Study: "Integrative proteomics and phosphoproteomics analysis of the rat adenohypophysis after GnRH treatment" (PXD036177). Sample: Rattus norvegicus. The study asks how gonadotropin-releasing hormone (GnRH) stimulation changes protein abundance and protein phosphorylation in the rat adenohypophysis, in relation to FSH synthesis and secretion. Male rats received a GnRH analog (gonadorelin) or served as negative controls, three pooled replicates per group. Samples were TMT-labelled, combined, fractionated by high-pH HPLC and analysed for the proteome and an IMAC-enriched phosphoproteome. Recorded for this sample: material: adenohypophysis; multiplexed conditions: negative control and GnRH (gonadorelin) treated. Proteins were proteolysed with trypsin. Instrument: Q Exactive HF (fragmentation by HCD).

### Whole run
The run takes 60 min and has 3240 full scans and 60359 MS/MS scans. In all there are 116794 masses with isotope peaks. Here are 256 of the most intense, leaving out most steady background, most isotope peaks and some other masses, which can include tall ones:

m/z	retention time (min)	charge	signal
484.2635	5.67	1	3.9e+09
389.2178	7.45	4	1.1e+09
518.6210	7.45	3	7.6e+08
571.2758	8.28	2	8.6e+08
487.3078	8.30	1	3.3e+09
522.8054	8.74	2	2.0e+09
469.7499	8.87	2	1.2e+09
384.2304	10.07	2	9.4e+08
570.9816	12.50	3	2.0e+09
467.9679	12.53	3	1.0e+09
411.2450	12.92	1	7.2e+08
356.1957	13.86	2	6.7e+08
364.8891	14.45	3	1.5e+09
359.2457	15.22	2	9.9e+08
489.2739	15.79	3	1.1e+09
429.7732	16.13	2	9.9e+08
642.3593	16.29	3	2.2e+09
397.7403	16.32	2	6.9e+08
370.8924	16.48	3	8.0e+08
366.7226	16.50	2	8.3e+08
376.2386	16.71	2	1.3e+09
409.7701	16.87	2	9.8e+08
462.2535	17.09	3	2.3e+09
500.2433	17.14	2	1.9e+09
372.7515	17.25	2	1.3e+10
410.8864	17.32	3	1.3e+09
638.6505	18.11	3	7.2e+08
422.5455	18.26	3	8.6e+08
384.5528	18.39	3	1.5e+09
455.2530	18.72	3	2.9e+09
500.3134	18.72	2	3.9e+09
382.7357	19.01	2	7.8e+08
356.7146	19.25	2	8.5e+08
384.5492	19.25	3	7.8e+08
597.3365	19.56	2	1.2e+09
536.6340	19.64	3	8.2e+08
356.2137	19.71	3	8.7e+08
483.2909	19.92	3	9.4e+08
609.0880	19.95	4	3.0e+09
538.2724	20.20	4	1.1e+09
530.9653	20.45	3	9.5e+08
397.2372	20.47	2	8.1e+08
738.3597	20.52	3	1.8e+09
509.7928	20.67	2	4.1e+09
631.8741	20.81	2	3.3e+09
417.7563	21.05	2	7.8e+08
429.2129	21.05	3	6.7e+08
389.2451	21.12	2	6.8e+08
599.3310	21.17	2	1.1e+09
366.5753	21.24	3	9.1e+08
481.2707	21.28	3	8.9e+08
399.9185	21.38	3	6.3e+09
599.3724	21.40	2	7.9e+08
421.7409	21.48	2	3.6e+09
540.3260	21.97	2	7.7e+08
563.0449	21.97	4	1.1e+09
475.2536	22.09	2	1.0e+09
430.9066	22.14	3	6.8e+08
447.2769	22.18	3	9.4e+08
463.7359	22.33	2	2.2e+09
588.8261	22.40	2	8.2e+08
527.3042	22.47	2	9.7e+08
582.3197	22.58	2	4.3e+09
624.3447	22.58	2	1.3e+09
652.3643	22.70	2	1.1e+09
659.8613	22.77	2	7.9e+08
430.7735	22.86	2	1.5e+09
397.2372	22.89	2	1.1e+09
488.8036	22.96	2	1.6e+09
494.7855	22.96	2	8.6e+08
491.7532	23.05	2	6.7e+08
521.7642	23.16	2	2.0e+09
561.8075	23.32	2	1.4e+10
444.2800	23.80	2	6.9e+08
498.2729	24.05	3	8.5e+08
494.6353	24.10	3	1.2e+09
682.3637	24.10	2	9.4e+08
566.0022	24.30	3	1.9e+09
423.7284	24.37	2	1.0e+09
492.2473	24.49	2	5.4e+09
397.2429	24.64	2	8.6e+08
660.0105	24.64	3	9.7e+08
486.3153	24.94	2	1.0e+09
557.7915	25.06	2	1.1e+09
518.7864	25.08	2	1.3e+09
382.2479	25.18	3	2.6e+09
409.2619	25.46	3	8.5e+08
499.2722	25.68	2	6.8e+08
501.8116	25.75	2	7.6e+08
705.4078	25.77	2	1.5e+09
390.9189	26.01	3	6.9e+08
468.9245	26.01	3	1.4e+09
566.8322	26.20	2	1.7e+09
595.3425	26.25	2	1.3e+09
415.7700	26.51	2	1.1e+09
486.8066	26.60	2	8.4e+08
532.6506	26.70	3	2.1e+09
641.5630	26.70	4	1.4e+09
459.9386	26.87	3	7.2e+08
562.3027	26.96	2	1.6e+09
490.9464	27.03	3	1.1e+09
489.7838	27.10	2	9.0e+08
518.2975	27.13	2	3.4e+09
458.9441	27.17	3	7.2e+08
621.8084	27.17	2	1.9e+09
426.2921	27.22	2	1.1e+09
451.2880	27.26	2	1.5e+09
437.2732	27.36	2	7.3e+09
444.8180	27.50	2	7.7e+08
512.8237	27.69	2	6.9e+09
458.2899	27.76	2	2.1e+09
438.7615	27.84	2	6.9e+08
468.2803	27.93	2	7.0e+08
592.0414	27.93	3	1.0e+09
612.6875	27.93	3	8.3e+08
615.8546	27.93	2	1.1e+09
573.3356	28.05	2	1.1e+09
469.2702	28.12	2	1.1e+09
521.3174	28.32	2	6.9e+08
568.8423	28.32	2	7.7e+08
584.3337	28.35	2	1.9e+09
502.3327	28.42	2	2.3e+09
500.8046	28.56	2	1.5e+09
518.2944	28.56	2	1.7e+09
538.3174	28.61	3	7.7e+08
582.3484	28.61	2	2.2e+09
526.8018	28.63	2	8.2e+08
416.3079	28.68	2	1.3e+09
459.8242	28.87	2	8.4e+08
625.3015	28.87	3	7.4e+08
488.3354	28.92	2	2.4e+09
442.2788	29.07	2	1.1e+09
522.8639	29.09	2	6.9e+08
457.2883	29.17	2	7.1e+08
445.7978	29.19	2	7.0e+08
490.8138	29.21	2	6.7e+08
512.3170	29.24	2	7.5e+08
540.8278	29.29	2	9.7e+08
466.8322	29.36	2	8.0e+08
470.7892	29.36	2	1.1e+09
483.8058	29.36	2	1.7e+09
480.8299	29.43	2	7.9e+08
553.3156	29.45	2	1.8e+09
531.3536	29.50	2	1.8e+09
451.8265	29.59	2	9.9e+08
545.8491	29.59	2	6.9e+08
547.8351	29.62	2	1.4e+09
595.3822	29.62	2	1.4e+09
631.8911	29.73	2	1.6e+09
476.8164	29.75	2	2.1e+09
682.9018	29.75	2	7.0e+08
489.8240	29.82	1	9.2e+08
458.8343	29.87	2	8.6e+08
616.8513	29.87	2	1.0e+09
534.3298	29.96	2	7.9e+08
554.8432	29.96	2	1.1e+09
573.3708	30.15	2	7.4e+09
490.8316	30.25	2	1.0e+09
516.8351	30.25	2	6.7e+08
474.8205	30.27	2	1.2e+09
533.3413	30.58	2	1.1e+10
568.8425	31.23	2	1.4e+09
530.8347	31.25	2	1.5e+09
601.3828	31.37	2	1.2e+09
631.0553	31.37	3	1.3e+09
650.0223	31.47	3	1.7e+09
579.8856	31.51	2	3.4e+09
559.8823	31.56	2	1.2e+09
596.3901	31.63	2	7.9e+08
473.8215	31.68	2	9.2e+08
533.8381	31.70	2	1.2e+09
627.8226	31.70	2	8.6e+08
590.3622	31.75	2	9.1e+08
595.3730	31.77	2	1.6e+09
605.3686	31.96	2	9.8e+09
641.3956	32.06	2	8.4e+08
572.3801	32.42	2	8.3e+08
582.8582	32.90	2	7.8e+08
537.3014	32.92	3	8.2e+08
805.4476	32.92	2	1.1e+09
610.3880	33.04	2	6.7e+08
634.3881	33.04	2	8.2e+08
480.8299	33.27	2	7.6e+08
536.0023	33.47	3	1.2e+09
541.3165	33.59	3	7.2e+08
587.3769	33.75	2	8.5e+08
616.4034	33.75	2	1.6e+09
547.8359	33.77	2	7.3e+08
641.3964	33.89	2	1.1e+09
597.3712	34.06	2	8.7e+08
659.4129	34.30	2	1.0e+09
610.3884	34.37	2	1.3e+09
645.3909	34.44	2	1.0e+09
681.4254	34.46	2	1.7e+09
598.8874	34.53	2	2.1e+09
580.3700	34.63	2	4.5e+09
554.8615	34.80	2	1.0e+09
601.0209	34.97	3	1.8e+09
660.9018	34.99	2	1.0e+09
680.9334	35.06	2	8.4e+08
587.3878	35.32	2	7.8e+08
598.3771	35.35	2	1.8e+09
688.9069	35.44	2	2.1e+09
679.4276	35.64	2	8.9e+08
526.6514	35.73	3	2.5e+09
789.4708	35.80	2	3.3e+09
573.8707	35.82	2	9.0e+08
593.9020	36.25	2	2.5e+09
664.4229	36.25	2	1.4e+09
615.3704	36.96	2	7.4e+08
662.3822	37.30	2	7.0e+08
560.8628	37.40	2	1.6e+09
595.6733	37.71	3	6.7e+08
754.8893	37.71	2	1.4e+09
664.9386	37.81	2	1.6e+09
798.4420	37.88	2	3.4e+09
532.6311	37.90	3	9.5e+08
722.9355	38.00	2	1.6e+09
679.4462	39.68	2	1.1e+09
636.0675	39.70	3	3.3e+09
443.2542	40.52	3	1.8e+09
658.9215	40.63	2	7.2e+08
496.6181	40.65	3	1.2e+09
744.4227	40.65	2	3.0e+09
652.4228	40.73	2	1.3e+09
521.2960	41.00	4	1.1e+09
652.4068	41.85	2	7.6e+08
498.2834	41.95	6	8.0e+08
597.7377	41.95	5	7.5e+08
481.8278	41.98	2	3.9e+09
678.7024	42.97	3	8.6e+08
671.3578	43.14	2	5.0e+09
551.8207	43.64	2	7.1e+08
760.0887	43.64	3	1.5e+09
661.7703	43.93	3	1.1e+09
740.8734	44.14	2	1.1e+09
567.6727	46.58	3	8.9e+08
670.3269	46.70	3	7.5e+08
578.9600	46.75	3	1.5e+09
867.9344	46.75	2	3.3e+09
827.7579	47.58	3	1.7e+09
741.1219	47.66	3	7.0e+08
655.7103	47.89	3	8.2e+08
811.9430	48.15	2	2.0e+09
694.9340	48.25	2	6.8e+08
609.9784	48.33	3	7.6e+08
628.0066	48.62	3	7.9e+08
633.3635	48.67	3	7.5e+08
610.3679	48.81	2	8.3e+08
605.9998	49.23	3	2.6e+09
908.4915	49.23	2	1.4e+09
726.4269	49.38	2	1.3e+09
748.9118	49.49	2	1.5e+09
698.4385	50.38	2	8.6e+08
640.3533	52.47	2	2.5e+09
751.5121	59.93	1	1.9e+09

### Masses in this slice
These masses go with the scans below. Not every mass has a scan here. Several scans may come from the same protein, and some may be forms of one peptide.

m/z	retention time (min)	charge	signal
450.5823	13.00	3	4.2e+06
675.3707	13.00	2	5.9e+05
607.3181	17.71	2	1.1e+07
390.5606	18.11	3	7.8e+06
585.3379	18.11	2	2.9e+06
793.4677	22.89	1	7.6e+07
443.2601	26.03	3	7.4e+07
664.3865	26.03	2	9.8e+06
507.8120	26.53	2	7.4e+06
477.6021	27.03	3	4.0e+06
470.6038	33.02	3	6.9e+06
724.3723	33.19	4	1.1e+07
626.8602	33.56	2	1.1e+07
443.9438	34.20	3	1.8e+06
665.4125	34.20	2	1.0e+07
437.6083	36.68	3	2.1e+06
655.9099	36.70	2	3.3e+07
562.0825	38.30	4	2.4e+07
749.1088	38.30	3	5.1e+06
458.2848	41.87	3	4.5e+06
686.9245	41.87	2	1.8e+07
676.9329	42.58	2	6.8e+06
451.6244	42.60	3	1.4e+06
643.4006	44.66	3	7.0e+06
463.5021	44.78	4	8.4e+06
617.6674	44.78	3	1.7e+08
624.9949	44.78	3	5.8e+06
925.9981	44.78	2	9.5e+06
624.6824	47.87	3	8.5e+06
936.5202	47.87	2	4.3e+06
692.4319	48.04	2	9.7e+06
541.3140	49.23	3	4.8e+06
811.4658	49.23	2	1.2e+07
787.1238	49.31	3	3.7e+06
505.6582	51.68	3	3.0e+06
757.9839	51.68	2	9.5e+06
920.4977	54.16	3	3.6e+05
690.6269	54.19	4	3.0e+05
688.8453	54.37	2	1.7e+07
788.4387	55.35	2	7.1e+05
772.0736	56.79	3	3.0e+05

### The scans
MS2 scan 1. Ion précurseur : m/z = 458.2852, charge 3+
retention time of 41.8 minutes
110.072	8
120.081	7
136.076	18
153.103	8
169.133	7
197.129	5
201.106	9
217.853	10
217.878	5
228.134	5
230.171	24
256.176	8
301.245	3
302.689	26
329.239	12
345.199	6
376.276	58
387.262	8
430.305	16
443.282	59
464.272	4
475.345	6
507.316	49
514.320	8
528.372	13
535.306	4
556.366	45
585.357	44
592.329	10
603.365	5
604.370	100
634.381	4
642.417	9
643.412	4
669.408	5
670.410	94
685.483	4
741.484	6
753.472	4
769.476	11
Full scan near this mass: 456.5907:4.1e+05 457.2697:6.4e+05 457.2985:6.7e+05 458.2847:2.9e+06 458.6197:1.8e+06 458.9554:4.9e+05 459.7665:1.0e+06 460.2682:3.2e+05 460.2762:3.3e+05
Annotated peaks: 169.13 internal-VP-CO, 197.13 internal-VP, 228.13 internal-NI, 230.17 intact tag, 301.25 a1, 302.69 y3++, 329.24 b1, 376.28 y1, 443.28 b2, 507.32 y2, 528.37 a3, 556.37 b3, 604.37 y3, 642.42 a4, 670.41 b4, 741.48 a5, 769.48 b5
Putative IDs:
* (tmt)-VNINVPMK(tmt) (almost certain)
Source protein: Cullin-1 (Cul1, A0A8I5Y0H0)

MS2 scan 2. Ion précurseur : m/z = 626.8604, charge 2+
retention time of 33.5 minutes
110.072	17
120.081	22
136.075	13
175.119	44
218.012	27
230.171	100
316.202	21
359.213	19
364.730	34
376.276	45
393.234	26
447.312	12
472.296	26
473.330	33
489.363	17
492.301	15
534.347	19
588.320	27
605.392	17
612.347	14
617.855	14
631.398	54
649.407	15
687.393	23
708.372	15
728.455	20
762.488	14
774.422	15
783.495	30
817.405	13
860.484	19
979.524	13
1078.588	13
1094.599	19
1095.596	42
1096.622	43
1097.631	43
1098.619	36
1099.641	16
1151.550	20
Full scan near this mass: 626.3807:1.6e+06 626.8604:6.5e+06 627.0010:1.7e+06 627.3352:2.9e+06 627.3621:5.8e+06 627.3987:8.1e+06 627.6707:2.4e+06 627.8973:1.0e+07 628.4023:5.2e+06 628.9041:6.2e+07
Annotated peaks: 136.08 imm Y, 175.12 y1, 230.17 intact tag, 393.23 b1, 617.86 precursor-H2O++, 708.37 b4, 860.48 y8, 979.52 b7, 1078.59 b8
Putative IDs:
* (tmt)-YEVSISAVR (highly likely)
Source protein: Tenascin-R (Tnr, F1LQ63)

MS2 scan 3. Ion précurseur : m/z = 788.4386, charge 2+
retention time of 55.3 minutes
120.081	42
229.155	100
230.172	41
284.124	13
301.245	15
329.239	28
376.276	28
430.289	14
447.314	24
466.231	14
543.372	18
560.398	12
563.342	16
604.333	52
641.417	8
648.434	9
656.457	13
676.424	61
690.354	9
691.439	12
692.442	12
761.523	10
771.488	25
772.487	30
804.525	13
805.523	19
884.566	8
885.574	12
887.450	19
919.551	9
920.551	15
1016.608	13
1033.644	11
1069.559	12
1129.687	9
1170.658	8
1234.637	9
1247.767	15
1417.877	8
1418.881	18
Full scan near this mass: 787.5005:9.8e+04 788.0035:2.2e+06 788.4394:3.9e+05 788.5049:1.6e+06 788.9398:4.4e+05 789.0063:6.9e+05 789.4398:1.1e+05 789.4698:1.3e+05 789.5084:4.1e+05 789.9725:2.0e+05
Annotated peaks: 120.08 imm F, 229.16 y2, 230.17 intact tag, 284.12 internal-PGE, 604.33 b3, 887.45 b6, 1069.56 b8-H2O, 1234.64 b9
Putative IDs:
* (tmt)-M(ox)NLPGEVTFLPL (more likely than not)
Source protein: Structural maintenance of chromosomes protein 3 (Smc3, P97690), if the peptide is right

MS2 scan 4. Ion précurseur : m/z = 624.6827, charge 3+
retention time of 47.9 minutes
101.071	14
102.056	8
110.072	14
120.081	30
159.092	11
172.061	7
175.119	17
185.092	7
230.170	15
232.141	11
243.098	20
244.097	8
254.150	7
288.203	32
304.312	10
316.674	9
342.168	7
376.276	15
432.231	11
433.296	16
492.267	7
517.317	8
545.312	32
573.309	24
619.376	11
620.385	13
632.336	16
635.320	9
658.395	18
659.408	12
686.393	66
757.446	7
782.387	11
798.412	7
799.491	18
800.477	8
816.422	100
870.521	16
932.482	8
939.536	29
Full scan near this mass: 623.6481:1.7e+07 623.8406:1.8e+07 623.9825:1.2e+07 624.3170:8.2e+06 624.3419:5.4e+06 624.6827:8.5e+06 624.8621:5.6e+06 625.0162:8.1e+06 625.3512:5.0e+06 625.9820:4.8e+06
Annotated peaks: 175.12 y1, 185.09 internal-PS, 230.17 intact tag, 316.67 y6++, 545.31 a3, 573.31 b3, 632.34 y6, 658.40 a4, 686.39 b4, 798.41 y8-H2O, 816.42 y8, 870.52 b6, 939.54 b7-H2O
Putative IDs:
* (tmt)-DLDLLASVPSPSSVSR (highly likely)
Source protein: Small ArfGAP2 (Smap2, A0A8J8XM71)

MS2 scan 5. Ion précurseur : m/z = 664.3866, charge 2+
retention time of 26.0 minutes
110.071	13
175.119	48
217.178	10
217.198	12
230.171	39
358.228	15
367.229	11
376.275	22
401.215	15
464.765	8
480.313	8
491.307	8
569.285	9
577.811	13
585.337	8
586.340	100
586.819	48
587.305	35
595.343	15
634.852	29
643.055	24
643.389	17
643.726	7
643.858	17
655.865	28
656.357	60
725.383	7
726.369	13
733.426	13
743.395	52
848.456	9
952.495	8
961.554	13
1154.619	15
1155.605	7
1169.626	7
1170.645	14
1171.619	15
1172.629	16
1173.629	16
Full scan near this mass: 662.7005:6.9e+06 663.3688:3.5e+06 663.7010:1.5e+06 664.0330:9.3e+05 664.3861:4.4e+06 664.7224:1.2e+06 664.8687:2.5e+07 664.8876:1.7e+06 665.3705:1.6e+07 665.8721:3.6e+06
Annotated peaks: 110.07 imm H, 230.17 intact tag, 367.23 b1, 376.28 y1, 480.31 b2, 491.31 y2, 595.34 b3, 655.87 precursor-NH3++, 733.43 y4, 848.46 y5, 952.50 b6, 961.55 y6
Putative IDs:
* (tmt)-HLDIEDK(tmt) (almost certain)
Source protein: Coiled-coil-helix-coiled-coil-helix domain containing 3 (Chchd3, A0A8I6AD55)
Apparently also in the isolation window: (tmt)-QLDWRPER (2+), giving 175.12 y1, 401.22 y3, 586.34 b3, 743.40 y5, 1154.62 b7

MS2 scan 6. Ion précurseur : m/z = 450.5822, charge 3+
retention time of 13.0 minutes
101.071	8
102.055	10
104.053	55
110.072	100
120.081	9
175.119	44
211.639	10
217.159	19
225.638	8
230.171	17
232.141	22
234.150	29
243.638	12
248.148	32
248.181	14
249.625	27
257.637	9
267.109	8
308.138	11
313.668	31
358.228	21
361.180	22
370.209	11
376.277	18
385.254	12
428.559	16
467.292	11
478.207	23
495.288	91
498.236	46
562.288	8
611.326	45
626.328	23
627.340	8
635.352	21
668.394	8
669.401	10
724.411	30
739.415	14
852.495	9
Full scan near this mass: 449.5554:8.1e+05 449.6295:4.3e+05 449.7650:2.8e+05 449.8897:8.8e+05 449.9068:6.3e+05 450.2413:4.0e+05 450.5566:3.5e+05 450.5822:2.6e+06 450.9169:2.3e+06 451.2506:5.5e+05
Annotated peaks: 101.07 imm Q, 102.06 imm E, 104.05 imm M, 110.07 imm H, 175.12 y1, 230.17 intact tag, 232.14 y2, 248.15 b2++, 249.63 y4++, 267.11 internal-HE, 313.67 b3++, 358.23 b1, 361.18 y3, 370.21 b4++, 467.29 a2, 495.29 b2, 611.33 y5, 626.33 b3, 724.41 y6, 739.42 b4, 852.50 b5
Putative IDs:
* (tmt)-QHMLLHEGR (almost certain)
Source protein: Hexosyltransferase (B3galt6, D3ZQC1)

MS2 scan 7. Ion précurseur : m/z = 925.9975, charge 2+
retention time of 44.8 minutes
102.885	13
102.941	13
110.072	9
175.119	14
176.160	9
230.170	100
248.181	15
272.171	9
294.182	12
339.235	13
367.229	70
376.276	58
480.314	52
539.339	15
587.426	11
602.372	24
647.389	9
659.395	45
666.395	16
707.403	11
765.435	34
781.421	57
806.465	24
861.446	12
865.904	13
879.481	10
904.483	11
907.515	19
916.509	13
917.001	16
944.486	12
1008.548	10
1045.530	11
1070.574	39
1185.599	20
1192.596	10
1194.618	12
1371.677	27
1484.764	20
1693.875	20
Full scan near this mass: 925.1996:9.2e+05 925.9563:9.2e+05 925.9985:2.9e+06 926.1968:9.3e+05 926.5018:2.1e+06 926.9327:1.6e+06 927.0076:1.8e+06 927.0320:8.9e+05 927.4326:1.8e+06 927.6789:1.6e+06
Annotated peaks: 110.07 imm H, 230.17 intact tag, 339.24 a1, 367.23 b1, 376.28 y1, 480.31 b2, 602.37 y3, 659.40 y4, 666.40 b3, 781.42 b4, 806.47 y5, 907.52 y6, 917.00 precursor-H2O++, 944.49 b5, 1045.53 b6, 1070.57 y7, 1185.60 y8, 1192.60 b7, 1371.68 y9, 1484.76 y10
Putative IDs:
* (tmt)-HLWDYTFGPEK(tmt) (almost certain)
Source protein: Actin-related protein 2 (Actr2, Q5M7U6)

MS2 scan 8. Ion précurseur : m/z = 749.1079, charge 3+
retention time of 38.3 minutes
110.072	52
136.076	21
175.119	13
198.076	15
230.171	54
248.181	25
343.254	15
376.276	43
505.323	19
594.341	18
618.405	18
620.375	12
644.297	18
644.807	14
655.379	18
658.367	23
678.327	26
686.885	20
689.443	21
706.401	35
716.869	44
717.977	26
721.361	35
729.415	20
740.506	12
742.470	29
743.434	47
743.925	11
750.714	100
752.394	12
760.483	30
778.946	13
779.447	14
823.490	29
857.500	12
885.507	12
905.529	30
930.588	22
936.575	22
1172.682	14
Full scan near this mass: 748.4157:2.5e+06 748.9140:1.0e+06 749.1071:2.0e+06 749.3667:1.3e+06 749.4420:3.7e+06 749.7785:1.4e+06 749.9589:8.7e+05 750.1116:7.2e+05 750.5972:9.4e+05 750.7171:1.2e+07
Annotated peaks: 110.07 imm H, 230.17 intact tag, 343.25 b1, 376.28 y1, 505.32 y2, 594.34 b8++, 618.41 y3, 655.38 y10++, 658.37 b9++, 686.89 b10++, 689.44 y4, 742.47 y5-H2O, 743.43 b11++, 760.48 y5, 778.95 b12++, 779.45 b12++ isotope, 823.49 b5, 930.59 y7, 936.58 b6, 1172.68 y9
Putative IDs:
* (tmt)-LLETHIHNQGLAAIEK(tmt) (almost certain)
Source protein: Cullin-1 (Cul1, A0A8I5Y0H0)

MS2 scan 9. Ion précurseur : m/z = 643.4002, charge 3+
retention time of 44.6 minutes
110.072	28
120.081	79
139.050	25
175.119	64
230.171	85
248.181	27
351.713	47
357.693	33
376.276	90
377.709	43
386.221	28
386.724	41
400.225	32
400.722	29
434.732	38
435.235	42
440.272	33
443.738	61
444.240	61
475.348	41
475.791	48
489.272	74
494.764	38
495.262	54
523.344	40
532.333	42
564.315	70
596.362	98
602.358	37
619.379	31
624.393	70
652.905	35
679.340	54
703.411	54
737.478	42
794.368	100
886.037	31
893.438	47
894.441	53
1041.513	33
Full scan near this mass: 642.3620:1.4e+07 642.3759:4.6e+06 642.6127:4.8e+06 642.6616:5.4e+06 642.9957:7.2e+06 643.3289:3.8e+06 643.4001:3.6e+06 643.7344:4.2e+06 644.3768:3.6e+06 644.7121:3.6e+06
Annotated peaks: 120.08 imm F, 230.17 intact tag, 376.28 y1, 440.27 b3++, 475.79 b4++, 523.34 y2, 532.33 b5++, 596.36 b6++, 624.39 y3, 652.91 b7++, 737.48 y4
Putative IDs:
* (tmt)-K(tmt)YEAIQLTFK(tmt) (almost certain)
Source protein: Structural maintenance of chromosomes protein 3 (Smc3, P97690)

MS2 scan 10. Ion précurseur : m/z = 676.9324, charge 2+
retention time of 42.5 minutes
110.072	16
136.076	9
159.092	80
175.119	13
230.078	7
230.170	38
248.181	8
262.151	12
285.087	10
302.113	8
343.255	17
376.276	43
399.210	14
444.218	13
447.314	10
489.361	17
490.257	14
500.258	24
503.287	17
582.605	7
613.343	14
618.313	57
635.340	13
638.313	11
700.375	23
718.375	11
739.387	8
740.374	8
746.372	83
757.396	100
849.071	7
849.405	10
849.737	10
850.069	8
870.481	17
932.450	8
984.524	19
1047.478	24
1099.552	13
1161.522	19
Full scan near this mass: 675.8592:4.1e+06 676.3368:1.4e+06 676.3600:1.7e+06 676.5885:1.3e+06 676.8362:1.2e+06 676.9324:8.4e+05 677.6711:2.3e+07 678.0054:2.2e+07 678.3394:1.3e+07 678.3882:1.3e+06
Annotated peaks: 136.08 imm Y, 230.17 intact tag, 376.28 y1, 489.36 y2
Putative IDs:
* (tmt)-YTAISVIK(tmt) (highly likely)
Source protein: Dedicator of cytokinesis 11 (Dock11, A0A0G2JV16)
Apparently also in the isolation window: (tmt)-IC(cam)DQWDNLGSLTHSR (3+), giving 175.12 y1, 262.15 y2, 399.21 y3, 500.26 y4, 503.29 b2, 613.34 y5, 618.31 b3, 700.38 y6, 746.37 b4, 757.40 y7, 870.48 y8, 932.45 b5, 984.52 y9, 1047.48 b6, 1099.55 y10, 1161.52 b7

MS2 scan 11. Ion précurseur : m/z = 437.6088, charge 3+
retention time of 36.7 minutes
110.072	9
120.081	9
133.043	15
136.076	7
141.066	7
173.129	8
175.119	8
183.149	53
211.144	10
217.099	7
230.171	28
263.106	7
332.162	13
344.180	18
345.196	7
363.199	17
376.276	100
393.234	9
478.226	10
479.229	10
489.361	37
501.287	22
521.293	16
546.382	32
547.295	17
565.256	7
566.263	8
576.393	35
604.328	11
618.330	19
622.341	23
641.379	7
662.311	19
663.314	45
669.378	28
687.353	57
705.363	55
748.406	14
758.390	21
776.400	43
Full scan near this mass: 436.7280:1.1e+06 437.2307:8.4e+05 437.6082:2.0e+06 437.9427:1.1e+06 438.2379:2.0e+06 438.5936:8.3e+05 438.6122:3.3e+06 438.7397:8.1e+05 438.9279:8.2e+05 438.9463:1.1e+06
Annotated peaks: 136.08 imm Y, 230.17 intact tag, 376.28 y1, 393.23 b1, 489.36 y2, 521.29 b2, 576.39 y3, 604.33 b3-H2O, 622.34 b3
Putative IDs:
* (tmt)-YQTLSLK(tmt) (almost certain)
Source protein: Structural maintenance of chromosomes protein 3 (Smc3, P97690)

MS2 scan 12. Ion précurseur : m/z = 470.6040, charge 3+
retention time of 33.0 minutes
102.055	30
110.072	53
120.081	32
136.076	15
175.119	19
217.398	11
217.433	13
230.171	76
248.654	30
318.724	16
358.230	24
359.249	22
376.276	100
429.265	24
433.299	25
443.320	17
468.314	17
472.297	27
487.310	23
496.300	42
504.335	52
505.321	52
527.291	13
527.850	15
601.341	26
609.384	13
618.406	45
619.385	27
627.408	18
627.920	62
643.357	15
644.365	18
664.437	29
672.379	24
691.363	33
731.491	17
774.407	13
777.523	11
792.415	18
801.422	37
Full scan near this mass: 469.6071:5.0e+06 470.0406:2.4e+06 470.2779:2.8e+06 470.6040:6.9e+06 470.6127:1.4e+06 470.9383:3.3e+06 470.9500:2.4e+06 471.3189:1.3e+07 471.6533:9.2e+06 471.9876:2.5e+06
Annotated peaks: 102.06 imm E, 110.07 imm H, 175.12 y1, 230.17 intact tag, 248.65 y4++, 472.30 b2, 496.30 y4, 601.34 b3, 609.38 y5, 672.38 b4, 801.42 b5
Putative IDs:
* (tmt)-EIEAEIHALR (almost certain)
Source protein: Neurofilament medium polypeptide (Nefm, P12839)

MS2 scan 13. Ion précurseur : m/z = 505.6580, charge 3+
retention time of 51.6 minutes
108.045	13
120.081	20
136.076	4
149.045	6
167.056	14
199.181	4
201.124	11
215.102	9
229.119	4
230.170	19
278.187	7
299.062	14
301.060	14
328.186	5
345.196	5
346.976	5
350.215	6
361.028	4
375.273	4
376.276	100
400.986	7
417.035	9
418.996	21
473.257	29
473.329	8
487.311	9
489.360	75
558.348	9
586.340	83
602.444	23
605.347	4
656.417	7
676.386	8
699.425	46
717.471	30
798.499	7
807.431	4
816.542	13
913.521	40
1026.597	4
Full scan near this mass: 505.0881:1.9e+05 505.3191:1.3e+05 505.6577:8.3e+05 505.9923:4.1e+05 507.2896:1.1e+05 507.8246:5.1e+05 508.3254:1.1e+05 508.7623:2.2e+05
Annotated peaks: 201.12 internal-N(deam)L-CO, 215.10 internal-VN(deam), 229.12 internal-N(deam)L, 230.17 intact tag, 328.19 internal-IVN(deam), 345.20 b1, 376.28 y1, 473.26 b2, 489.36 y2, 558.35 a3, 586.34 b3, 602.44 y3, 699.43 b4, 717.47 y4, 798.50 b5, 816.54 y5, 913.52 b6, 1026.60 b7
Putative IDs:
* (tmt)-DQLIVN(deam)LLK(tmt) (almost certain)
Source protein: L-lactate dehydrogenase A chain (Ldha, P04642)

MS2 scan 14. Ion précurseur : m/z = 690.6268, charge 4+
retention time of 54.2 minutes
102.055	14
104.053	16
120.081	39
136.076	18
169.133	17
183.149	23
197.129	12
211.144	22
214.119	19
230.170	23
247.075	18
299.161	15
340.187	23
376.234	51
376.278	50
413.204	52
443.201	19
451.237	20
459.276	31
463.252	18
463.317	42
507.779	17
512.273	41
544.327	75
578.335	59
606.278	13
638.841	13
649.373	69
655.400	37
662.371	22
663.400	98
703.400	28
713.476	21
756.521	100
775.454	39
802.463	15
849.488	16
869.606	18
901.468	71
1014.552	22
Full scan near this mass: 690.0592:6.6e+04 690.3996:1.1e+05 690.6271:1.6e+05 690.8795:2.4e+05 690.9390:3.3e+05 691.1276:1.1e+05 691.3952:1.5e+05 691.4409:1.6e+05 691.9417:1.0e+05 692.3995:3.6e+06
Annotated peaks: 104.05 imm M, 230.17 intact tag, 376.28 y1, 459.28 b3, 463.32 y2, 578.34 y3, 638.84 y10++, 649.37 y4, 655.40 b5, 849.49 y6, 901.47 b7, 1014.55 b8
Putative IDs:
* (tmt)-SAAPVMDLLGLDAPVAC(cam)SIAN(deam)SK(tmt) (highly likely)
Source protein: Small ArfGAP2 (Smap2, A0A8J8XM71)

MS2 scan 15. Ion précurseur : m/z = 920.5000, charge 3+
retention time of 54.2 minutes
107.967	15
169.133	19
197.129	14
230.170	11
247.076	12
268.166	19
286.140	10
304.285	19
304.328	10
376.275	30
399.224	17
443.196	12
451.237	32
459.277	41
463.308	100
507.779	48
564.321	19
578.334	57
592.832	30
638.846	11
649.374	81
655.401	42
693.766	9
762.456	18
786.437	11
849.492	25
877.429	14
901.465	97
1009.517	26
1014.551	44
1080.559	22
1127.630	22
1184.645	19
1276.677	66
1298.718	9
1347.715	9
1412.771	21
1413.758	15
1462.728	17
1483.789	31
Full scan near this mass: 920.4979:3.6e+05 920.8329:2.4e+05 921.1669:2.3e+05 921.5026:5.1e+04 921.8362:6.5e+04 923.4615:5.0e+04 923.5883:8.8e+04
The same neutral mass as scan 14, in a different charge state and at about the same time. Recurring here: scan 14's b7, b8, y1, y2, y3, y4, y6 and y10++.
Annotated peaks: 169.13 internal-PV-CO, 197.13 internal-PV, 230.17 intact tag, 247.08 internal-MD, 268.17 internal-APV, 286.14 internal-GLD, 376.28 y1, 399.22 internal-DLLG, 443.20 internal-PVMD, 459.28 b3, 463.31 y2, 578.33 y3, 638.85 y10++, 649.37 y4, 655.40 b5, 762.46 y5, 786.44 b6, 849.49 y6, 901.47 b7, 1009.52 y7, 1014.55 b8, 1080.56 y8, 1127.63 b9, 1184.65 b10, 1276.68 y10, 1347.72 y11, 1412.77 b12, 1462.73 y12, 1483.79 b13
Putative IDs:
* (tmt)-SAAPVMDLLGLDAPVAC(cam)SIAN(deam)SK(tmt) (almost certain)
Source protein: Small ArfGAP2 (Smap2, A0A8J8XM71)

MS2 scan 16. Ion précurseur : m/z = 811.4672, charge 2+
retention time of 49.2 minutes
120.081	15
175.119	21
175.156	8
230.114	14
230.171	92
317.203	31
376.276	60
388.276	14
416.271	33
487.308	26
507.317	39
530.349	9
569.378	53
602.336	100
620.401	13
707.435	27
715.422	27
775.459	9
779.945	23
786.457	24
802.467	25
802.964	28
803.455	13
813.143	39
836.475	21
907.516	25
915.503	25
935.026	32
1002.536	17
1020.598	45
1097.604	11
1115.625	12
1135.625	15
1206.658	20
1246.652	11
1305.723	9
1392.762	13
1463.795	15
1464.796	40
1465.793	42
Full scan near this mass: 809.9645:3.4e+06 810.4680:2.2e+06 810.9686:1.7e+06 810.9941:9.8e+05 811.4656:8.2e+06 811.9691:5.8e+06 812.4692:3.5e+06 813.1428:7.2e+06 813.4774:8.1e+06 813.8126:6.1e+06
Annotated peaks: 230.17 intact tag, 317.20 b1, 376.28 y1, 388.28 a2, 416.27 b2, 487.31 b3, 507.32 y2, 602.34 b4, 620.40 y3, 707.44 y4, 715.42 b5, 786.46 b6, 802.47 precursor-H2O++, 802.96 precursor-H2O++ isotope, 836.48 y5, 907.52 y6, 915.50 b7, 1002.54 b8, 1020.60 y7, 1097.60 b9-H2O, 1115.63 b9, 1135.63 y8, 1206.66 y9, 1246.65 b10, 1305.72 y10
Putative IDs:
* (tmt)-SVADLAESIMK(tmt) (almost certain)
Source protein: L-lactate dehydrogenase A chain (Ldha, P04642)

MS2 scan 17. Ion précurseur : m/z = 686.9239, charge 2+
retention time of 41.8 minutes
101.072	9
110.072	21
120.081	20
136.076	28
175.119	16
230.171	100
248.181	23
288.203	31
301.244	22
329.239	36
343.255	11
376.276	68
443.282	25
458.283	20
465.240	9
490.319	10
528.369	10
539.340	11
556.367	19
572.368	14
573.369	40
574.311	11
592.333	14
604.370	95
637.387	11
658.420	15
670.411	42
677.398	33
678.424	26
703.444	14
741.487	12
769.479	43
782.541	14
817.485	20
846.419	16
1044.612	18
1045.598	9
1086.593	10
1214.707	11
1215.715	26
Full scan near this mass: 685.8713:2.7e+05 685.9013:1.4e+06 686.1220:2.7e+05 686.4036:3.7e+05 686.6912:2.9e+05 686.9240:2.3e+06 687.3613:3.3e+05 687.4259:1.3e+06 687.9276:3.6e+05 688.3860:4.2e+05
The same neutral mass as scan 1, in a different charge state and at about the same time. Recurring here: scan 1's b1, b2, b3, b4, b5, y1 and y3.
Annotated peaks: 230.17 intact tag, 301.24 a1, 329.24 b1, 376.28 y1, 443.28 b2, 528.37 a3, 539.34 b3-NH3, 556.37 b3, 604.37 y3, 670.41 b4, 703.44 y4, 741.49 a5, 769.48 b5, 817.49 y5, 1044.61 y7
Putative IDs:
* (tmt)-VNINVPMK(tmt) (almost certain)
Source protein: Cullin-1 (Cul1, A0A8I5Y0H0)

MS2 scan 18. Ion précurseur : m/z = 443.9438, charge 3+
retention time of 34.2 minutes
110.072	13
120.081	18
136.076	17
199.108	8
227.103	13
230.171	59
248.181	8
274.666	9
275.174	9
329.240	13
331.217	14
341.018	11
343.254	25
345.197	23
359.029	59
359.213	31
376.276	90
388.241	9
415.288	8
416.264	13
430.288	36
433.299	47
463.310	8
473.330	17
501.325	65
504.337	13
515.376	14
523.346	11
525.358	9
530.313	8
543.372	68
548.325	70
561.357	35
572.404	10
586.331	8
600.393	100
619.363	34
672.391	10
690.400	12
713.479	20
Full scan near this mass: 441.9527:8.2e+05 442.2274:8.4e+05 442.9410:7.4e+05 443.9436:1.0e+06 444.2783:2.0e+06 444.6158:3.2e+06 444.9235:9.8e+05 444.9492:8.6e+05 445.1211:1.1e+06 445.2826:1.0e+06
Annotated peaks: 230.17 intact tag, 343.25 b1, 376.28 y1, 430.29 b2, 504.34 y2, 515.38 a3, 525.36 b3-H2O, 543.37 b3, 561.36 y3, 672.39 y4-H2O, 690.40 y4
Putative IDs:
* (tmt)-ISLPEGQK(tmt) (almost certain)
Source protein: Threonine--tRNA ligase, mitochondrial (Tars2, Q68FW7)

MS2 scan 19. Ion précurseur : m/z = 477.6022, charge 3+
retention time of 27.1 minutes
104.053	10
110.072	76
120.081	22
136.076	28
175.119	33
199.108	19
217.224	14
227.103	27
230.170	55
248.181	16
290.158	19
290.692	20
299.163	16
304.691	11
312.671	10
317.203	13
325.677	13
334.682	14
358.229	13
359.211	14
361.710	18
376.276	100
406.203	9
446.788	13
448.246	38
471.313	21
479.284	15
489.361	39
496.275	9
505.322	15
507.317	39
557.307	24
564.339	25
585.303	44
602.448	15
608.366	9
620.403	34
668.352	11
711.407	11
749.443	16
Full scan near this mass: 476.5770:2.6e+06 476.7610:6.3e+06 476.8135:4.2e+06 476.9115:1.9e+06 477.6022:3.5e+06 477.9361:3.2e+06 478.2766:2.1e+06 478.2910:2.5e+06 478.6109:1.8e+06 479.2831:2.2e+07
Annotated peaks: 104.05 imm M, 110.07 imm H, 199.11 internal-PE-CO, 227.10 internal-PE, 230.17 intact tag, 317.20 b1, 376.28 y1, 406.20 b5++, 448.25 b2, 507.32 y2, 557.31 a3, 585.30 b3, 620.40 y3, 749.44 y4
Putative IDs:
* (tmt)-SMHPELMK(tmt) (almost certain)
Source protein: Dedicator of cytokinesis 11 (Dock11, A0A0G2JV16)

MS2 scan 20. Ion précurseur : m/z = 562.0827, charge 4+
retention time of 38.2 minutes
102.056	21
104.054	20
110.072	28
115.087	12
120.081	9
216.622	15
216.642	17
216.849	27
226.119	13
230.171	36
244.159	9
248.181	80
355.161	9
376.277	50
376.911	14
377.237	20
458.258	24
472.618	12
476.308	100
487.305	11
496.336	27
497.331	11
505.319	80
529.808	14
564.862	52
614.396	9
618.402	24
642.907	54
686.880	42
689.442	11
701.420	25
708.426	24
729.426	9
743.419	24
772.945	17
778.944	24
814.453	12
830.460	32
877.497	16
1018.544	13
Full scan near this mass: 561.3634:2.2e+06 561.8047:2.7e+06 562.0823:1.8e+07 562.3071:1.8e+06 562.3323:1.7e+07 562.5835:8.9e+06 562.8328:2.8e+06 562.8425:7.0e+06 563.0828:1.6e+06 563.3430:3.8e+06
Same neutral mass as scan 8, in a different charge state and at about the same time. Shared peaks include that scan's b10++, b11++, b12++, y1, y2, y3 and y4.
Annotated peaks: 102.06 imm E, 110.07 imm H, 230.17 intact tag, 244.16 y2-H2O++, 376.28 y1, 458.26 b10+++, 487.31 y2-H2O, 505.32 y2, 618.40 y3, 686.88 b10++, 689.44 y4, 743.42 b11++, 778.94 b12++, 814.45 b13++
Putative IDs:
* (tmt)-LLETHIHNQGLAAIEK(tmt) (highly likely)
Source protein: Cullin-1 (Cul1, A0A8I5Y0H0)

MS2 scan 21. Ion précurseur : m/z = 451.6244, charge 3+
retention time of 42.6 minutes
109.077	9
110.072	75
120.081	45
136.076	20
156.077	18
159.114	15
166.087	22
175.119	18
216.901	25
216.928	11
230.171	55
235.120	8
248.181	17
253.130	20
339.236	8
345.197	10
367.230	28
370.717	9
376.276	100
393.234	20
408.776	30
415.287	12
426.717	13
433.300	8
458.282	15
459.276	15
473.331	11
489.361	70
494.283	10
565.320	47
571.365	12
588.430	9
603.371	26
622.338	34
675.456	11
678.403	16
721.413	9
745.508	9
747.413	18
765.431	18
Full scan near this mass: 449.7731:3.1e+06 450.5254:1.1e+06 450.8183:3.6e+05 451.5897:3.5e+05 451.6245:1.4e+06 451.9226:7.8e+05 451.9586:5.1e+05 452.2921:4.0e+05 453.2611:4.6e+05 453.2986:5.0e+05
Annotated peaks: 136.08 imm Y, 230.17 intact tag, 376.28 y1, 393.23 b1, 489.36 y2, 494.28 b2, 565.32 b3, 588.43 y3, 675.46 y4, 678.40 b4, 765.43 b5
Putative IDs:
* (tmt)-YTAISVIK(tmt) (almost certain)
Source protein: Dedicator of cytokinesis 11 (Dock11, A0A0G2JV16)

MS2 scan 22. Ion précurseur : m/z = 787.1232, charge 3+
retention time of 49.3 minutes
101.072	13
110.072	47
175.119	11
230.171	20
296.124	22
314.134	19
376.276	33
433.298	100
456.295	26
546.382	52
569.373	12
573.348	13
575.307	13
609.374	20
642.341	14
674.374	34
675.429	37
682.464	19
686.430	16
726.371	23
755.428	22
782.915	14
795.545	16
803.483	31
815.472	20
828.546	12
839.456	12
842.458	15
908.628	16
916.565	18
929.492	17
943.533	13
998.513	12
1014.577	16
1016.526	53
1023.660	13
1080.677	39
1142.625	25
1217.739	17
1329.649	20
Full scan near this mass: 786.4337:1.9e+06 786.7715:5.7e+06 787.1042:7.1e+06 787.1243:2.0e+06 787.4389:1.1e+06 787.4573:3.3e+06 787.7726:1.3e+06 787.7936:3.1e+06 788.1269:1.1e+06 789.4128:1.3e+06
Annotated peaks: 101.07 imm Q, 110.07 imm H, 175.12 y1, 230.17 intact tag, 456.30 y4, 569.37 y5, 573.35 b3, 609.37 y11++, 682.46 y6, 686.43 b4, 726.37 b11++, 782.92 b12++, 795.55 y7, 815.47 b5, 839.46 b13++, 908.63 y8, 943.53 b6, 1014.58 b7, 1023.66 y9, 1080.68 y10, 1142.63 b8, 1217.74 y11
Putative IDs:
* (tmt)-TLELEQAQHGDLLLLPALR (almost certain)
Source protein: Hexosyltransferase (B3galt6, D3ZQC1)
Apparently also in the isolation window: (tmt)-GPGSGGLSSSPSEILQELGK(tmt) (3+), giving 376.28 y1, 433.30 y2, 546.38 y3, 642.34 b6, 675.43 y4, 755.43 b7, 803.48 y5, 842.46 b8, 916.57 y6, 929.49 b9, 1016.53 b10, 1329.65 b13

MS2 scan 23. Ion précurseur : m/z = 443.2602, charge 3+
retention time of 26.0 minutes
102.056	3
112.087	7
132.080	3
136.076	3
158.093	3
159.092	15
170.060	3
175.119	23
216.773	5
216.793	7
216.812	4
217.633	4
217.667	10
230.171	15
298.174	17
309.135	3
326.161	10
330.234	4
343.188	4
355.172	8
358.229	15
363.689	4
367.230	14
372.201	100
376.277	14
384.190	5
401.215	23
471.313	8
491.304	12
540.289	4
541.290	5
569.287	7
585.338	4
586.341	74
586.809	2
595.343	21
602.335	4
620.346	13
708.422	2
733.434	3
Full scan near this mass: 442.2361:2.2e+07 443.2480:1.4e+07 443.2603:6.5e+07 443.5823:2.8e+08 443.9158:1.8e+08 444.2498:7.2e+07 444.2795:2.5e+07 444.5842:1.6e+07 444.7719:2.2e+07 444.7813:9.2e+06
The same neutral mass as scan 5, in a different charge state and at about the same time. Shared peaks include scan 5's b1, b3, y1, y2 and y4.
Annotated peaks: 102.06 imm E, 230.17 intact tag, 298.17 b3++, 367.23 b1, 376.28 y1, 491.30 y2, 595.34 b3, 602.34 y3-H2O, 620.35 y3, 708.42 b4, 733.43 y4
Putative IDs:
* (tmt)-HLDIEDK(tmt) (almost certain)
Source protein: Coiled-coil-helix-coiled-coil-helix domain containing 3 (Chchd3, A0A8I6AD55)

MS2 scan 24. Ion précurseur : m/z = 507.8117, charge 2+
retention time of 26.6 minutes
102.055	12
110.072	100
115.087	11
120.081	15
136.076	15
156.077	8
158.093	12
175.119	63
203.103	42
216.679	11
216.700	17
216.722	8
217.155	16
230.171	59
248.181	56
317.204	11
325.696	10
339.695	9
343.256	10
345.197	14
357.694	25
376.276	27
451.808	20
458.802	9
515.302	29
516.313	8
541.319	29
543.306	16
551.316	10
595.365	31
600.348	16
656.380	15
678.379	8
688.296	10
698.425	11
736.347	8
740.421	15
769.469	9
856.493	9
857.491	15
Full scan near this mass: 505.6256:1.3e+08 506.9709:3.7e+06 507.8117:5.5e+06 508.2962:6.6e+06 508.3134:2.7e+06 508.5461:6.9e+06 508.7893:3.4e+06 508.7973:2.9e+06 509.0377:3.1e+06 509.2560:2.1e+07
Annotated peaks: 102.06 imm E, 158.09 y1-NH3, 175.12 y1, 230.17 intact tag, 317.20 b1, 515.30 a3, 543.31 b3, 656.38 b4, 698.43 y6, 769.47 b5
Putative IDs:
* (tmt)-SPELLAR (more likely than not)
Source protein: Cullin-1 (Cul1, A0A8I5Y0H0), if the peptide is right

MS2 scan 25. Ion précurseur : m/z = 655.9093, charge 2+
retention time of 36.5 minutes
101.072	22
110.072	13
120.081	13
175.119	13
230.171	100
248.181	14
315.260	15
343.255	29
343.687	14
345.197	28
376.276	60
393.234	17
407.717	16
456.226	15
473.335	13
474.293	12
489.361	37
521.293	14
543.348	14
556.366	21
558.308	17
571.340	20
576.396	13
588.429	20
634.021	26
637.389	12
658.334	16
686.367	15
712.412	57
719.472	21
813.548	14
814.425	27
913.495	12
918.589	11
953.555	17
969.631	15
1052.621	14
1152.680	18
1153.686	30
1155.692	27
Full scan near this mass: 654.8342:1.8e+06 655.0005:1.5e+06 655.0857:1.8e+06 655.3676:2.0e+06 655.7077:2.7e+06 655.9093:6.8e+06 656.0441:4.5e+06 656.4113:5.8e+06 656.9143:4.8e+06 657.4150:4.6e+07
Same neutral mass as scan 11, at another charge and at about the same time. The peaks in common include that scan's b1, b2, y1, y2 and y3.
Annotated peaks: 101.07 imm Q, 230.17 intact tag, 376.28 y1, 393.23 b1, 489.36 y2, 521.29 b2, 576.40 y3, 918.59 y6
Putative IDs:
* (tmt)-YQTLSLK(tmt) (almost certain)
Source protein: Structural maintenance of chromosomes protein 3 (Smc3, P97690)

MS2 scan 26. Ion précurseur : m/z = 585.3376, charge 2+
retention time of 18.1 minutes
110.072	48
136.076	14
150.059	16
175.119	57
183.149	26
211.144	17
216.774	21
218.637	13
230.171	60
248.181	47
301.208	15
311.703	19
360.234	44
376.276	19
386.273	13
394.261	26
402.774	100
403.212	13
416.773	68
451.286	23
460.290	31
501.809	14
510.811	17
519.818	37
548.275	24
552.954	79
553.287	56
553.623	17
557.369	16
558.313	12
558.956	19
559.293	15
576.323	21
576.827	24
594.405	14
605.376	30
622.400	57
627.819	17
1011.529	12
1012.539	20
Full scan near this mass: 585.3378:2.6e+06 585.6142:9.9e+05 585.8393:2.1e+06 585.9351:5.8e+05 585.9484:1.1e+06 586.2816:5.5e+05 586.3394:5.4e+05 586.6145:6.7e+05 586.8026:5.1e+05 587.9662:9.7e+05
Annotated peaks: 110.07 imm H, 150.06 y1, 230.17 intact tag, 360.23 b4++, 386.27 b1, 416.77 b5++, 451.29 b6-H2O++, 460.29 b6++, 501.81 b7-H2O++, 510.81 b7++, 548.28 y5, 576.83 precursor-NH3++, 594.41 a3, 605.38 b3-NH3, 622.40 b3
Putative IDs:
* (tmt)-RVHPISTM (almost certain)
Source protein: L-lactate dehydrogenase A chain (Ldha, P04642)

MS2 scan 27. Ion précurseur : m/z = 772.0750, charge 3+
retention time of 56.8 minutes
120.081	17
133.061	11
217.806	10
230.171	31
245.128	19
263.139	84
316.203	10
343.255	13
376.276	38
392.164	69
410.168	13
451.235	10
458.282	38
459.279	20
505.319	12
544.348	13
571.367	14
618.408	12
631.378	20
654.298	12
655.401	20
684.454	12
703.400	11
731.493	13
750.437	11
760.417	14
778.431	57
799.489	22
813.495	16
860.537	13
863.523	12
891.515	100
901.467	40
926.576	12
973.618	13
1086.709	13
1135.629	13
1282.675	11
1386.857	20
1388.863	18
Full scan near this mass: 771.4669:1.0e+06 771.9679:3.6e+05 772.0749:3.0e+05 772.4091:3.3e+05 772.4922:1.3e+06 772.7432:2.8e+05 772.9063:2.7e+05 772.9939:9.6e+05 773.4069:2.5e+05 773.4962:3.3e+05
Compared with scan 14, this peptide measures about 445.27 Da lighter. Shared peaks include scan 14's b3, b5 and b7. Shifted by that mass: that scan's y3 to 133.06 (y1 here).
Annotated peaks: 133.06 y1, 230.17 intact tag, 459.28 b3, 655.40 b5, 901.47 b7
Putative IDs:
* (tmt)-SAAPVMDLLGLDAPVAC(cam)SIAN (about even)
* (tmt)-IAQMSGNTMPRGSSSGFK(tmt) (less likely)
More than one sequence is compatible with the scan.
Source protein: Small ArfGAP2 (Smap2, A0A8J8XM71), if the peptide is right

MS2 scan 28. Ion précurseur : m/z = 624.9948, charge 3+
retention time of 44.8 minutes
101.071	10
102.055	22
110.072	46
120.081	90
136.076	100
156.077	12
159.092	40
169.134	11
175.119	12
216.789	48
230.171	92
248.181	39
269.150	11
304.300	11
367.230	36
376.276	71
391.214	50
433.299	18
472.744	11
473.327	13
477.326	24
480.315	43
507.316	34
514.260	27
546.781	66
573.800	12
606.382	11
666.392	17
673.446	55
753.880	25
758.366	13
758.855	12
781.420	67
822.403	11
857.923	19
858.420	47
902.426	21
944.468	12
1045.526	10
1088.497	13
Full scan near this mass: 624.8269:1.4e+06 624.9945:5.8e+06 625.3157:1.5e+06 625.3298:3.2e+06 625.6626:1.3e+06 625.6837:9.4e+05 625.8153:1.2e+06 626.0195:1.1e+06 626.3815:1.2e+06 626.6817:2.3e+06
Against scan 7, this peptide measures about 21.98 Da heavier. Recurring here: scan 7's b1, b2, b3, b4, b6 and y1.
Annotated peaks: 110.07 imm H, 120.08 imm F, 136.08 imm Y, 159.09 imm W, 230.17 intact tag, 367.23 b1, 376.28 y1, 391.21 b4++, 472.74 b5++, 480.32 b2, 514.26 b6-H2O++, 546.78 y7++, 666.39 b3, 753.88 y10++, 781.42 b4, 1045.53 b6
Putative IDs:
* (tmt)-HLWDYTFGPEK(tmt) and a sodium ion in place of a proton (+21.982 Da), position not fixed by the fragments (highly likely)
Source protein: Actin-related protein 2 (Actr2, Q5M7U6)

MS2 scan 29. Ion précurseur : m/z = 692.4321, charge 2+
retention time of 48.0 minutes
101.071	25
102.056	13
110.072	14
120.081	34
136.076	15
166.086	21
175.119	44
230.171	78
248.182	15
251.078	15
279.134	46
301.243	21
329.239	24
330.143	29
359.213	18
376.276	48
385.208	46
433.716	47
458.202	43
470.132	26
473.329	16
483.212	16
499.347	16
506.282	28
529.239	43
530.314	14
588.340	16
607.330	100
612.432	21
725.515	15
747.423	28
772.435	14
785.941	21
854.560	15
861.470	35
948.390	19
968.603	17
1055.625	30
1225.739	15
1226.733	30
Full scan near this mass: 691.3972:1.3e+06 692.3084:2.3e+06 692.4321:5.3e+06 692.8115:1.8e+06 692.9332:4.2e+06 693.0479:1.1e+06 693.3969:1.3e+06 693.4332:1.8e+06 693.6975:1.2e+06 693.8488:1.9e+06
Annotated peaks: 101.07 imm Q, 102.06 imm E, 175.12 y1, 230.17 intact tag, 301.24 a1, 329.24 b1, 499.35 b3, 612.43 b4, 725.52 b5, 772.44 y6, 854.56 b6, 968.60 b7, 1055.63 y9
Putative IDs:
* (tmt)-VGLLLENIQR (almost certain)
Source protein: Dedicator of cytokinesis 11 (Dock11, A0A0G2JV16)

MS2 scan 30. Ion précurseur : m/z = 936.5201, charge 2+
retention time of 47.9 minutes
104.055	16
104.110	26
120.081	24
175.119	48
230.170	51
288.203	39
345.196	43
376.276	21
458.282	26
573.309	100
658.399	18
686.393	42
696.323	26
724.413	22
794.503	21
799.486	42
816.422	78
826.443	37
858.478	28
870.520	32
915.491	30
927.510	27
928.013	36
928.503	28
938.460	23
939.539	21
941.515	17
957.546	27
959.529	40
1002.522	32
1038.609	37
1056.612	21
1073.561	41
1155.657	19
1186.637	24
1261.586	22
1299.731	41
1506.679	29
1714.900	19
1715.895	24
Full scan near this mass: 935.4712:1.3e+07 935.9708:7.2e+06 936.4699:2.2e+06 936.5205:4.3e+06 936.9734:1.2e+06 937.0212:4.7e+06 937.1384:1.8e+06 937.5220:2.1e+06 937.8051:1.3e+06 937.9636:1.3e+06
Same neutral mass as scan 4, at another charge and at about the same time. Recurring here: that scan's b3, b4, b6, y1 and y8.
Annotated peaks: 175.12 y1, 230.17 intact tag, 345.20 b1, 458.28 b2, 573.31 b3, 658.40 a4, 686.39 b4, 816.42 y8, 870.52 b6, 915.49 y9, 927.51 precursor-H2O++, 928.01 precursor-NH3++, 939.54 b7-H2O, 957.55 b7, 1002.52 y10, 1038.61 b8-H2O, 1056.61 b8, 1073.56 y11, 1186.64 y12, 1299.73 y13
Putative IDs:
* (tmt)-DLDLLASVPSPSSVSR (almost certain)
Source protein: Small ArfGAP2 (Smap2, A0A8J8XM71)

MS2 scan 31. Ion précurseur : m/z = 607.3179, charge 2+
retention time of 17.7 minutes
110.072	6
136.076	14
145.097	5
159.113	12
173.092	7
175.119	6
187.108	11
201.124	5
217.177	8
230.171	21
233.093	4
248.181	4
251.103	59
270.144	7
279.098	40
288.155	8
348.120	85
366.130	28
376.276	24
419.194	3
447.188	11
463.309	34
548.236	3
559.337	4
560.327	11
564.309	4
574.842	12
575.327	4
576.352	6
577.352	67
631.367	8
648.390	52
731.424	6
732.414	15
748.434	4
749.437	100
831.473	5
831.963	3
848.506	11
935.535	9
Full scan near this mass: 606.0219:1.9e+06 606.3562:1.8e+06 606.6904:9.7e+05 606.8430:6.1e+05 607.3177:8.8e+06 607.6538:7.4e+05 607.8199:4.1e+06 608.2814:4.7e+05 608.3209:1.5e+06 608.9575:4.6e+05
Annotated peaks: 136.08 imm Y, 145.10 internal-TA-CO, 159.11 internal-SV-CO, 173.09 internal-TA, 187.11 internal-SV, 201.12 internal-VT, 230.17 intact tag, 251.10 a2, 270.14 internal-SVT-H2O, 279.10 b2, 288.16 internal-SVT, 348.12 b3-H2O, 366.13 b3, 376.28 y1, 447.19 b4-H2O, 463.31 y2, 548.24 b5-H2O, 559.34 y3-H2O, 560.33 y3-NH3, 577.35 y3, 631.37 y4-NH3, 648.39 y4, 731.42 y5-H2O, 732.41 y5-NH3, 749.44 y5, 831.47 y6-NH3, 848.51 y6, 935.54 y7
Putative IDs:
* DYSVTANSK(tmt) (almost certain)
Source protein: L-lactate dehydrogenase A chain (Ldha, P04642) (or a close relative)

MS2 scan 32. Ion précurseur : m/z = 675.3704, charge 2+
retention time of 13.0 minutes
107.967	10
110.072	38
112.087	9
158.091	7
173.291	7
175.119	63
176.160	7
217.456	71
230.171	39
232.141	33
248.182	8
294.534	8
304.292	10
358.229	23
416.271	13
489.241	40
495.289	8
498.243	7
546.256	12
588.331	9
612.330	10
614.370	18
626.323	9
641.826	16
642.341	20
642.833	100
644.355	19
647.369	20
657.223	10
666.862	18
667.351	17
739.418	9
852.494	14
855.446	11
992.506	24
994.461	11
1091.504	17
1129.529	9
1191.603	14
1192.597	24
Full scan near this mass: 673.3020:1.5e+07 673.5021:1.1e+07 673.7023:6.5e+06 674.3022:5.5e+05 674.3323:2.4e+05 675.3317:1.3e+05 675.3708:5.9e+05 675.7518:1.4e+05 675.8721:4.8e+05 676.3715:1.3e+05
Same neutral mass as scan 6, at another charge and at about the same time. The peaks in common include scan 6's b1, b2, b3, b4, b5, y1 and y2.
Annotated peaks: 110.07 imm H, 112.09 imm R-NH3, 158.09 y1-NH3, 175.12 y1, 230.17 intact tag, 232.14 y2, 358.23 b1, 495.29 b2, 498.24 y4, 626.32 b3, 666.86 precursor-NH3++, 739.42 b4, 852.49 b5, 855.45 y7, 992.51 y8
Putative IDs:
* (tmt)-QHMLLHEGR (almost certain)
Source protein: Hexosyltransferase (B3galt6, D3ZQC1)

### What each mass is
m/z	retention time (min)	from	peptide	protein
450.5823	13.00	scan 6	(tmt)-QHMLLHEGR	B3galt6
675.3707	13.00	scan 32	(tmt)-QHMLLHEGR	B3galt6
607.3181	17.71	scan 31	DYSVTANSK(tmt)	Ldha (or a close relative)
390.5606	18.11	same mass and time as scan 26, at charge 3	(tmt)-RVHPISTM	Ldha
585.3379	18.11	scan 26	(tmt)-RVHPISTM	Ldha
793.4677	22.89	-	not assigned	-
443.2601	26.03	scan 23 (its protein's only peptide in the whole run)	(tmt)-HLDIEDK(tmt)	Chchd3 (rests on one peptide)
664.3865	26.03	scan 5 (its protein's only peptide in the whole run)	(tmt)-HLDIEDK(tmt)	Chchd3 (rests on one peptide)
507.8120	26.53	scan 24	(tmt)-SPELLAR (uncertain)	Cul1, if the peptide is right
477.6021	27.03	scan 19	(tmt)-SMHPELMK(tmt)	Dock11
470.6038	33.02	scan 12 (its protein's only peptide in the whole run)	(tmt)-EIEAEIHALR	Nefm (rests on one peptide)
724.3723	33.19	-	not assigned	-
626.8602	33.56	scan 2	(tmt)-YEVSISAVR	Tnr
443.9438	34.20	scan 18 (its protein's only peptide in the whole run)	(tmt)-ISLPEGQK(tmt)	Tars2 (rests on one peptide)
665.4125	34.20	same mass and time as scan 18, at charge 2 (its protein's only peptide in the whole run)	(tmt)-ISLPEGQK(tmt)	Tars2 (rests on one peptide)
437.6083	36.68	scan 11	(tmt)-YQTLSLK(tmt)	Smc3
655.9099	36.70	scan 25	(tmt)-YQTLSLK(tmt)	Smc3
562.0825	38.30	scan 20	(tmt)-LLETHIHNQGLAAIEK(tmt)	Cul1
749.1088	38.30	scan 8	(tmt)-LLETHIHNQGLAAIEK(tmt)	Cul1
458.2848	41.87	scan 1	(tmt)-VNINVPMK(tmt)	Cul1
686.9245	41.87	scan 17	(tmt)-VNINVPMK(tmt)	Cul1
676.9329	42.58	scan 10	(tmt)-YTAISVIK(tmt)	Dock11
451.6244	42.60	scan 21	(tmt)-YTAISVIK(tmt)	Dock11
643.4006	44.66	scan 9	(tmt)-K(tmt)YEAIQLTFK(tmt)	Smc3
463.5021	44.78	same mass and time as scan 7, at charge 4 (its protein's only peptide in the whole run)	(tmt)-HLWDYTFGPEK(tmt)	Actr2 (rests on one peptide)
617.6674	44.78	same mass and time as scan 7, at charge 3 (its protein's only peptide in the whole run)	(tmt)-HLWDYTFGPEK(tmt)	Actr2 (rests on one peptide)
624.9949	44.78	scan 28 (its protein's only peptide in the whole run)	(tmt)-HLWDYTFGPEK(tmt), carrying a sodium ion in place of a proton (+21.982 Da) at an undetermined site	Actr2 (rests on one peptide)
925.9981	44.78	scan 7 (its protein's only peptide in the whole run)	(tmt)-HLWDYTFGPEK(tmt)	Actr2 (rests on one peptide)
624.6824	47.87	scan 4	(tmt)-DLDLLASVPSPSSVSR	Smap2
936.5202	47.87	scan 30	(tmt)-DLDLLASVPSPSSVSR	Smap2
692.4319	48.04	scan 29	(tmt)-VGLLLENIQR	Dock11
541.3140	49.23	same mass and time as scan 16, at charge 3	(tmt)-SVADLAESIMK(tmt)	Ldha
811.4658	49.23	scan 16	(tmt)-SVADLAESIMK(tmt)	Ldha
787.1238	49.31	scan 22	(tmt)-TLELEQAQHGDLLLLPALR	B3galt6
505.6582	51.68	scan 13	(tmt)-DQLIVN(deam)LLK(tmt)	Ldha
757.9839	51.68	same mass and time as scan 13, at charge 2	(tmt)-DQLIVN(deam)LLK(tmt)	Ldha
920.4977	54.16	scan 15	(tmt)-SAAPVMDLLGLDAPVAC(cam)SIAN(deam)SK(tmt)	Smap2
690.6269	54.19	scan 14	(tmt)-SAAPVMDLLGLDAPVAC(cam)SIAN(deam)SK(tmt)	Smap2
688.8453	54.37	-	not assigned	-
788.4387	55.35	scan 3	(tmt)-M(ox)NLPGEVTFLPL (uncertain)	Smc3, if the peptide is right
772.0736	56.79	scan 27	(tmt)-SAAPVMDLLGLDAPVAC(cam)SIAN (uncertain)	Smap2, if the peptide is right

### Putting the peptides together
- Scans 1, 8, 17 and 20: 2 peptides of Cullin-1 (Cul1, A0A8I5Y0H0). These scans cover residues 339-354 and 682-689 of its 777 residues. Scan 24 may belong here too.
- Scans 4, 14, 15 and 30: 2 peptides of Small ArfGAP2 (Smap2, A0A8J8XM71). These scans cover residues 191-213 and 221-236 of its 439 residues. Scan 27 may belong here too.
- Scans 6, 22 and 32: 2 peptides of Hexosyltransferase (B3galt6, D3ZQC1). These scans cover residues 104-122 and 286-294 of its 325 residues.
- Scans 9, 11 and 25: 2 peptides of Structural maintenance of chromosomes protein 3 (Smc3, P97690). These scans cover residues 957-963 and 1025-1034 of its 1191 residues. Scan 3 may belong here too.
- Scans 10, 19, 21 and 29: 3 peptides of Dedicator of cytokinesis 11 (Dock11, A0A0G2JV16). These scans cover residues 310-317, 1148-1155 and 1184-1193 of its 2086 residues.
- Scans 13, 16, 26 and 31: 4 peptides of L-lactate dehydrogenase A chain (Ldha, P04642). These scans cover residues 6-14, 82-90, 255-265 and 269-276 of its 332 residues. 1 of the peptides could also come from a close relative.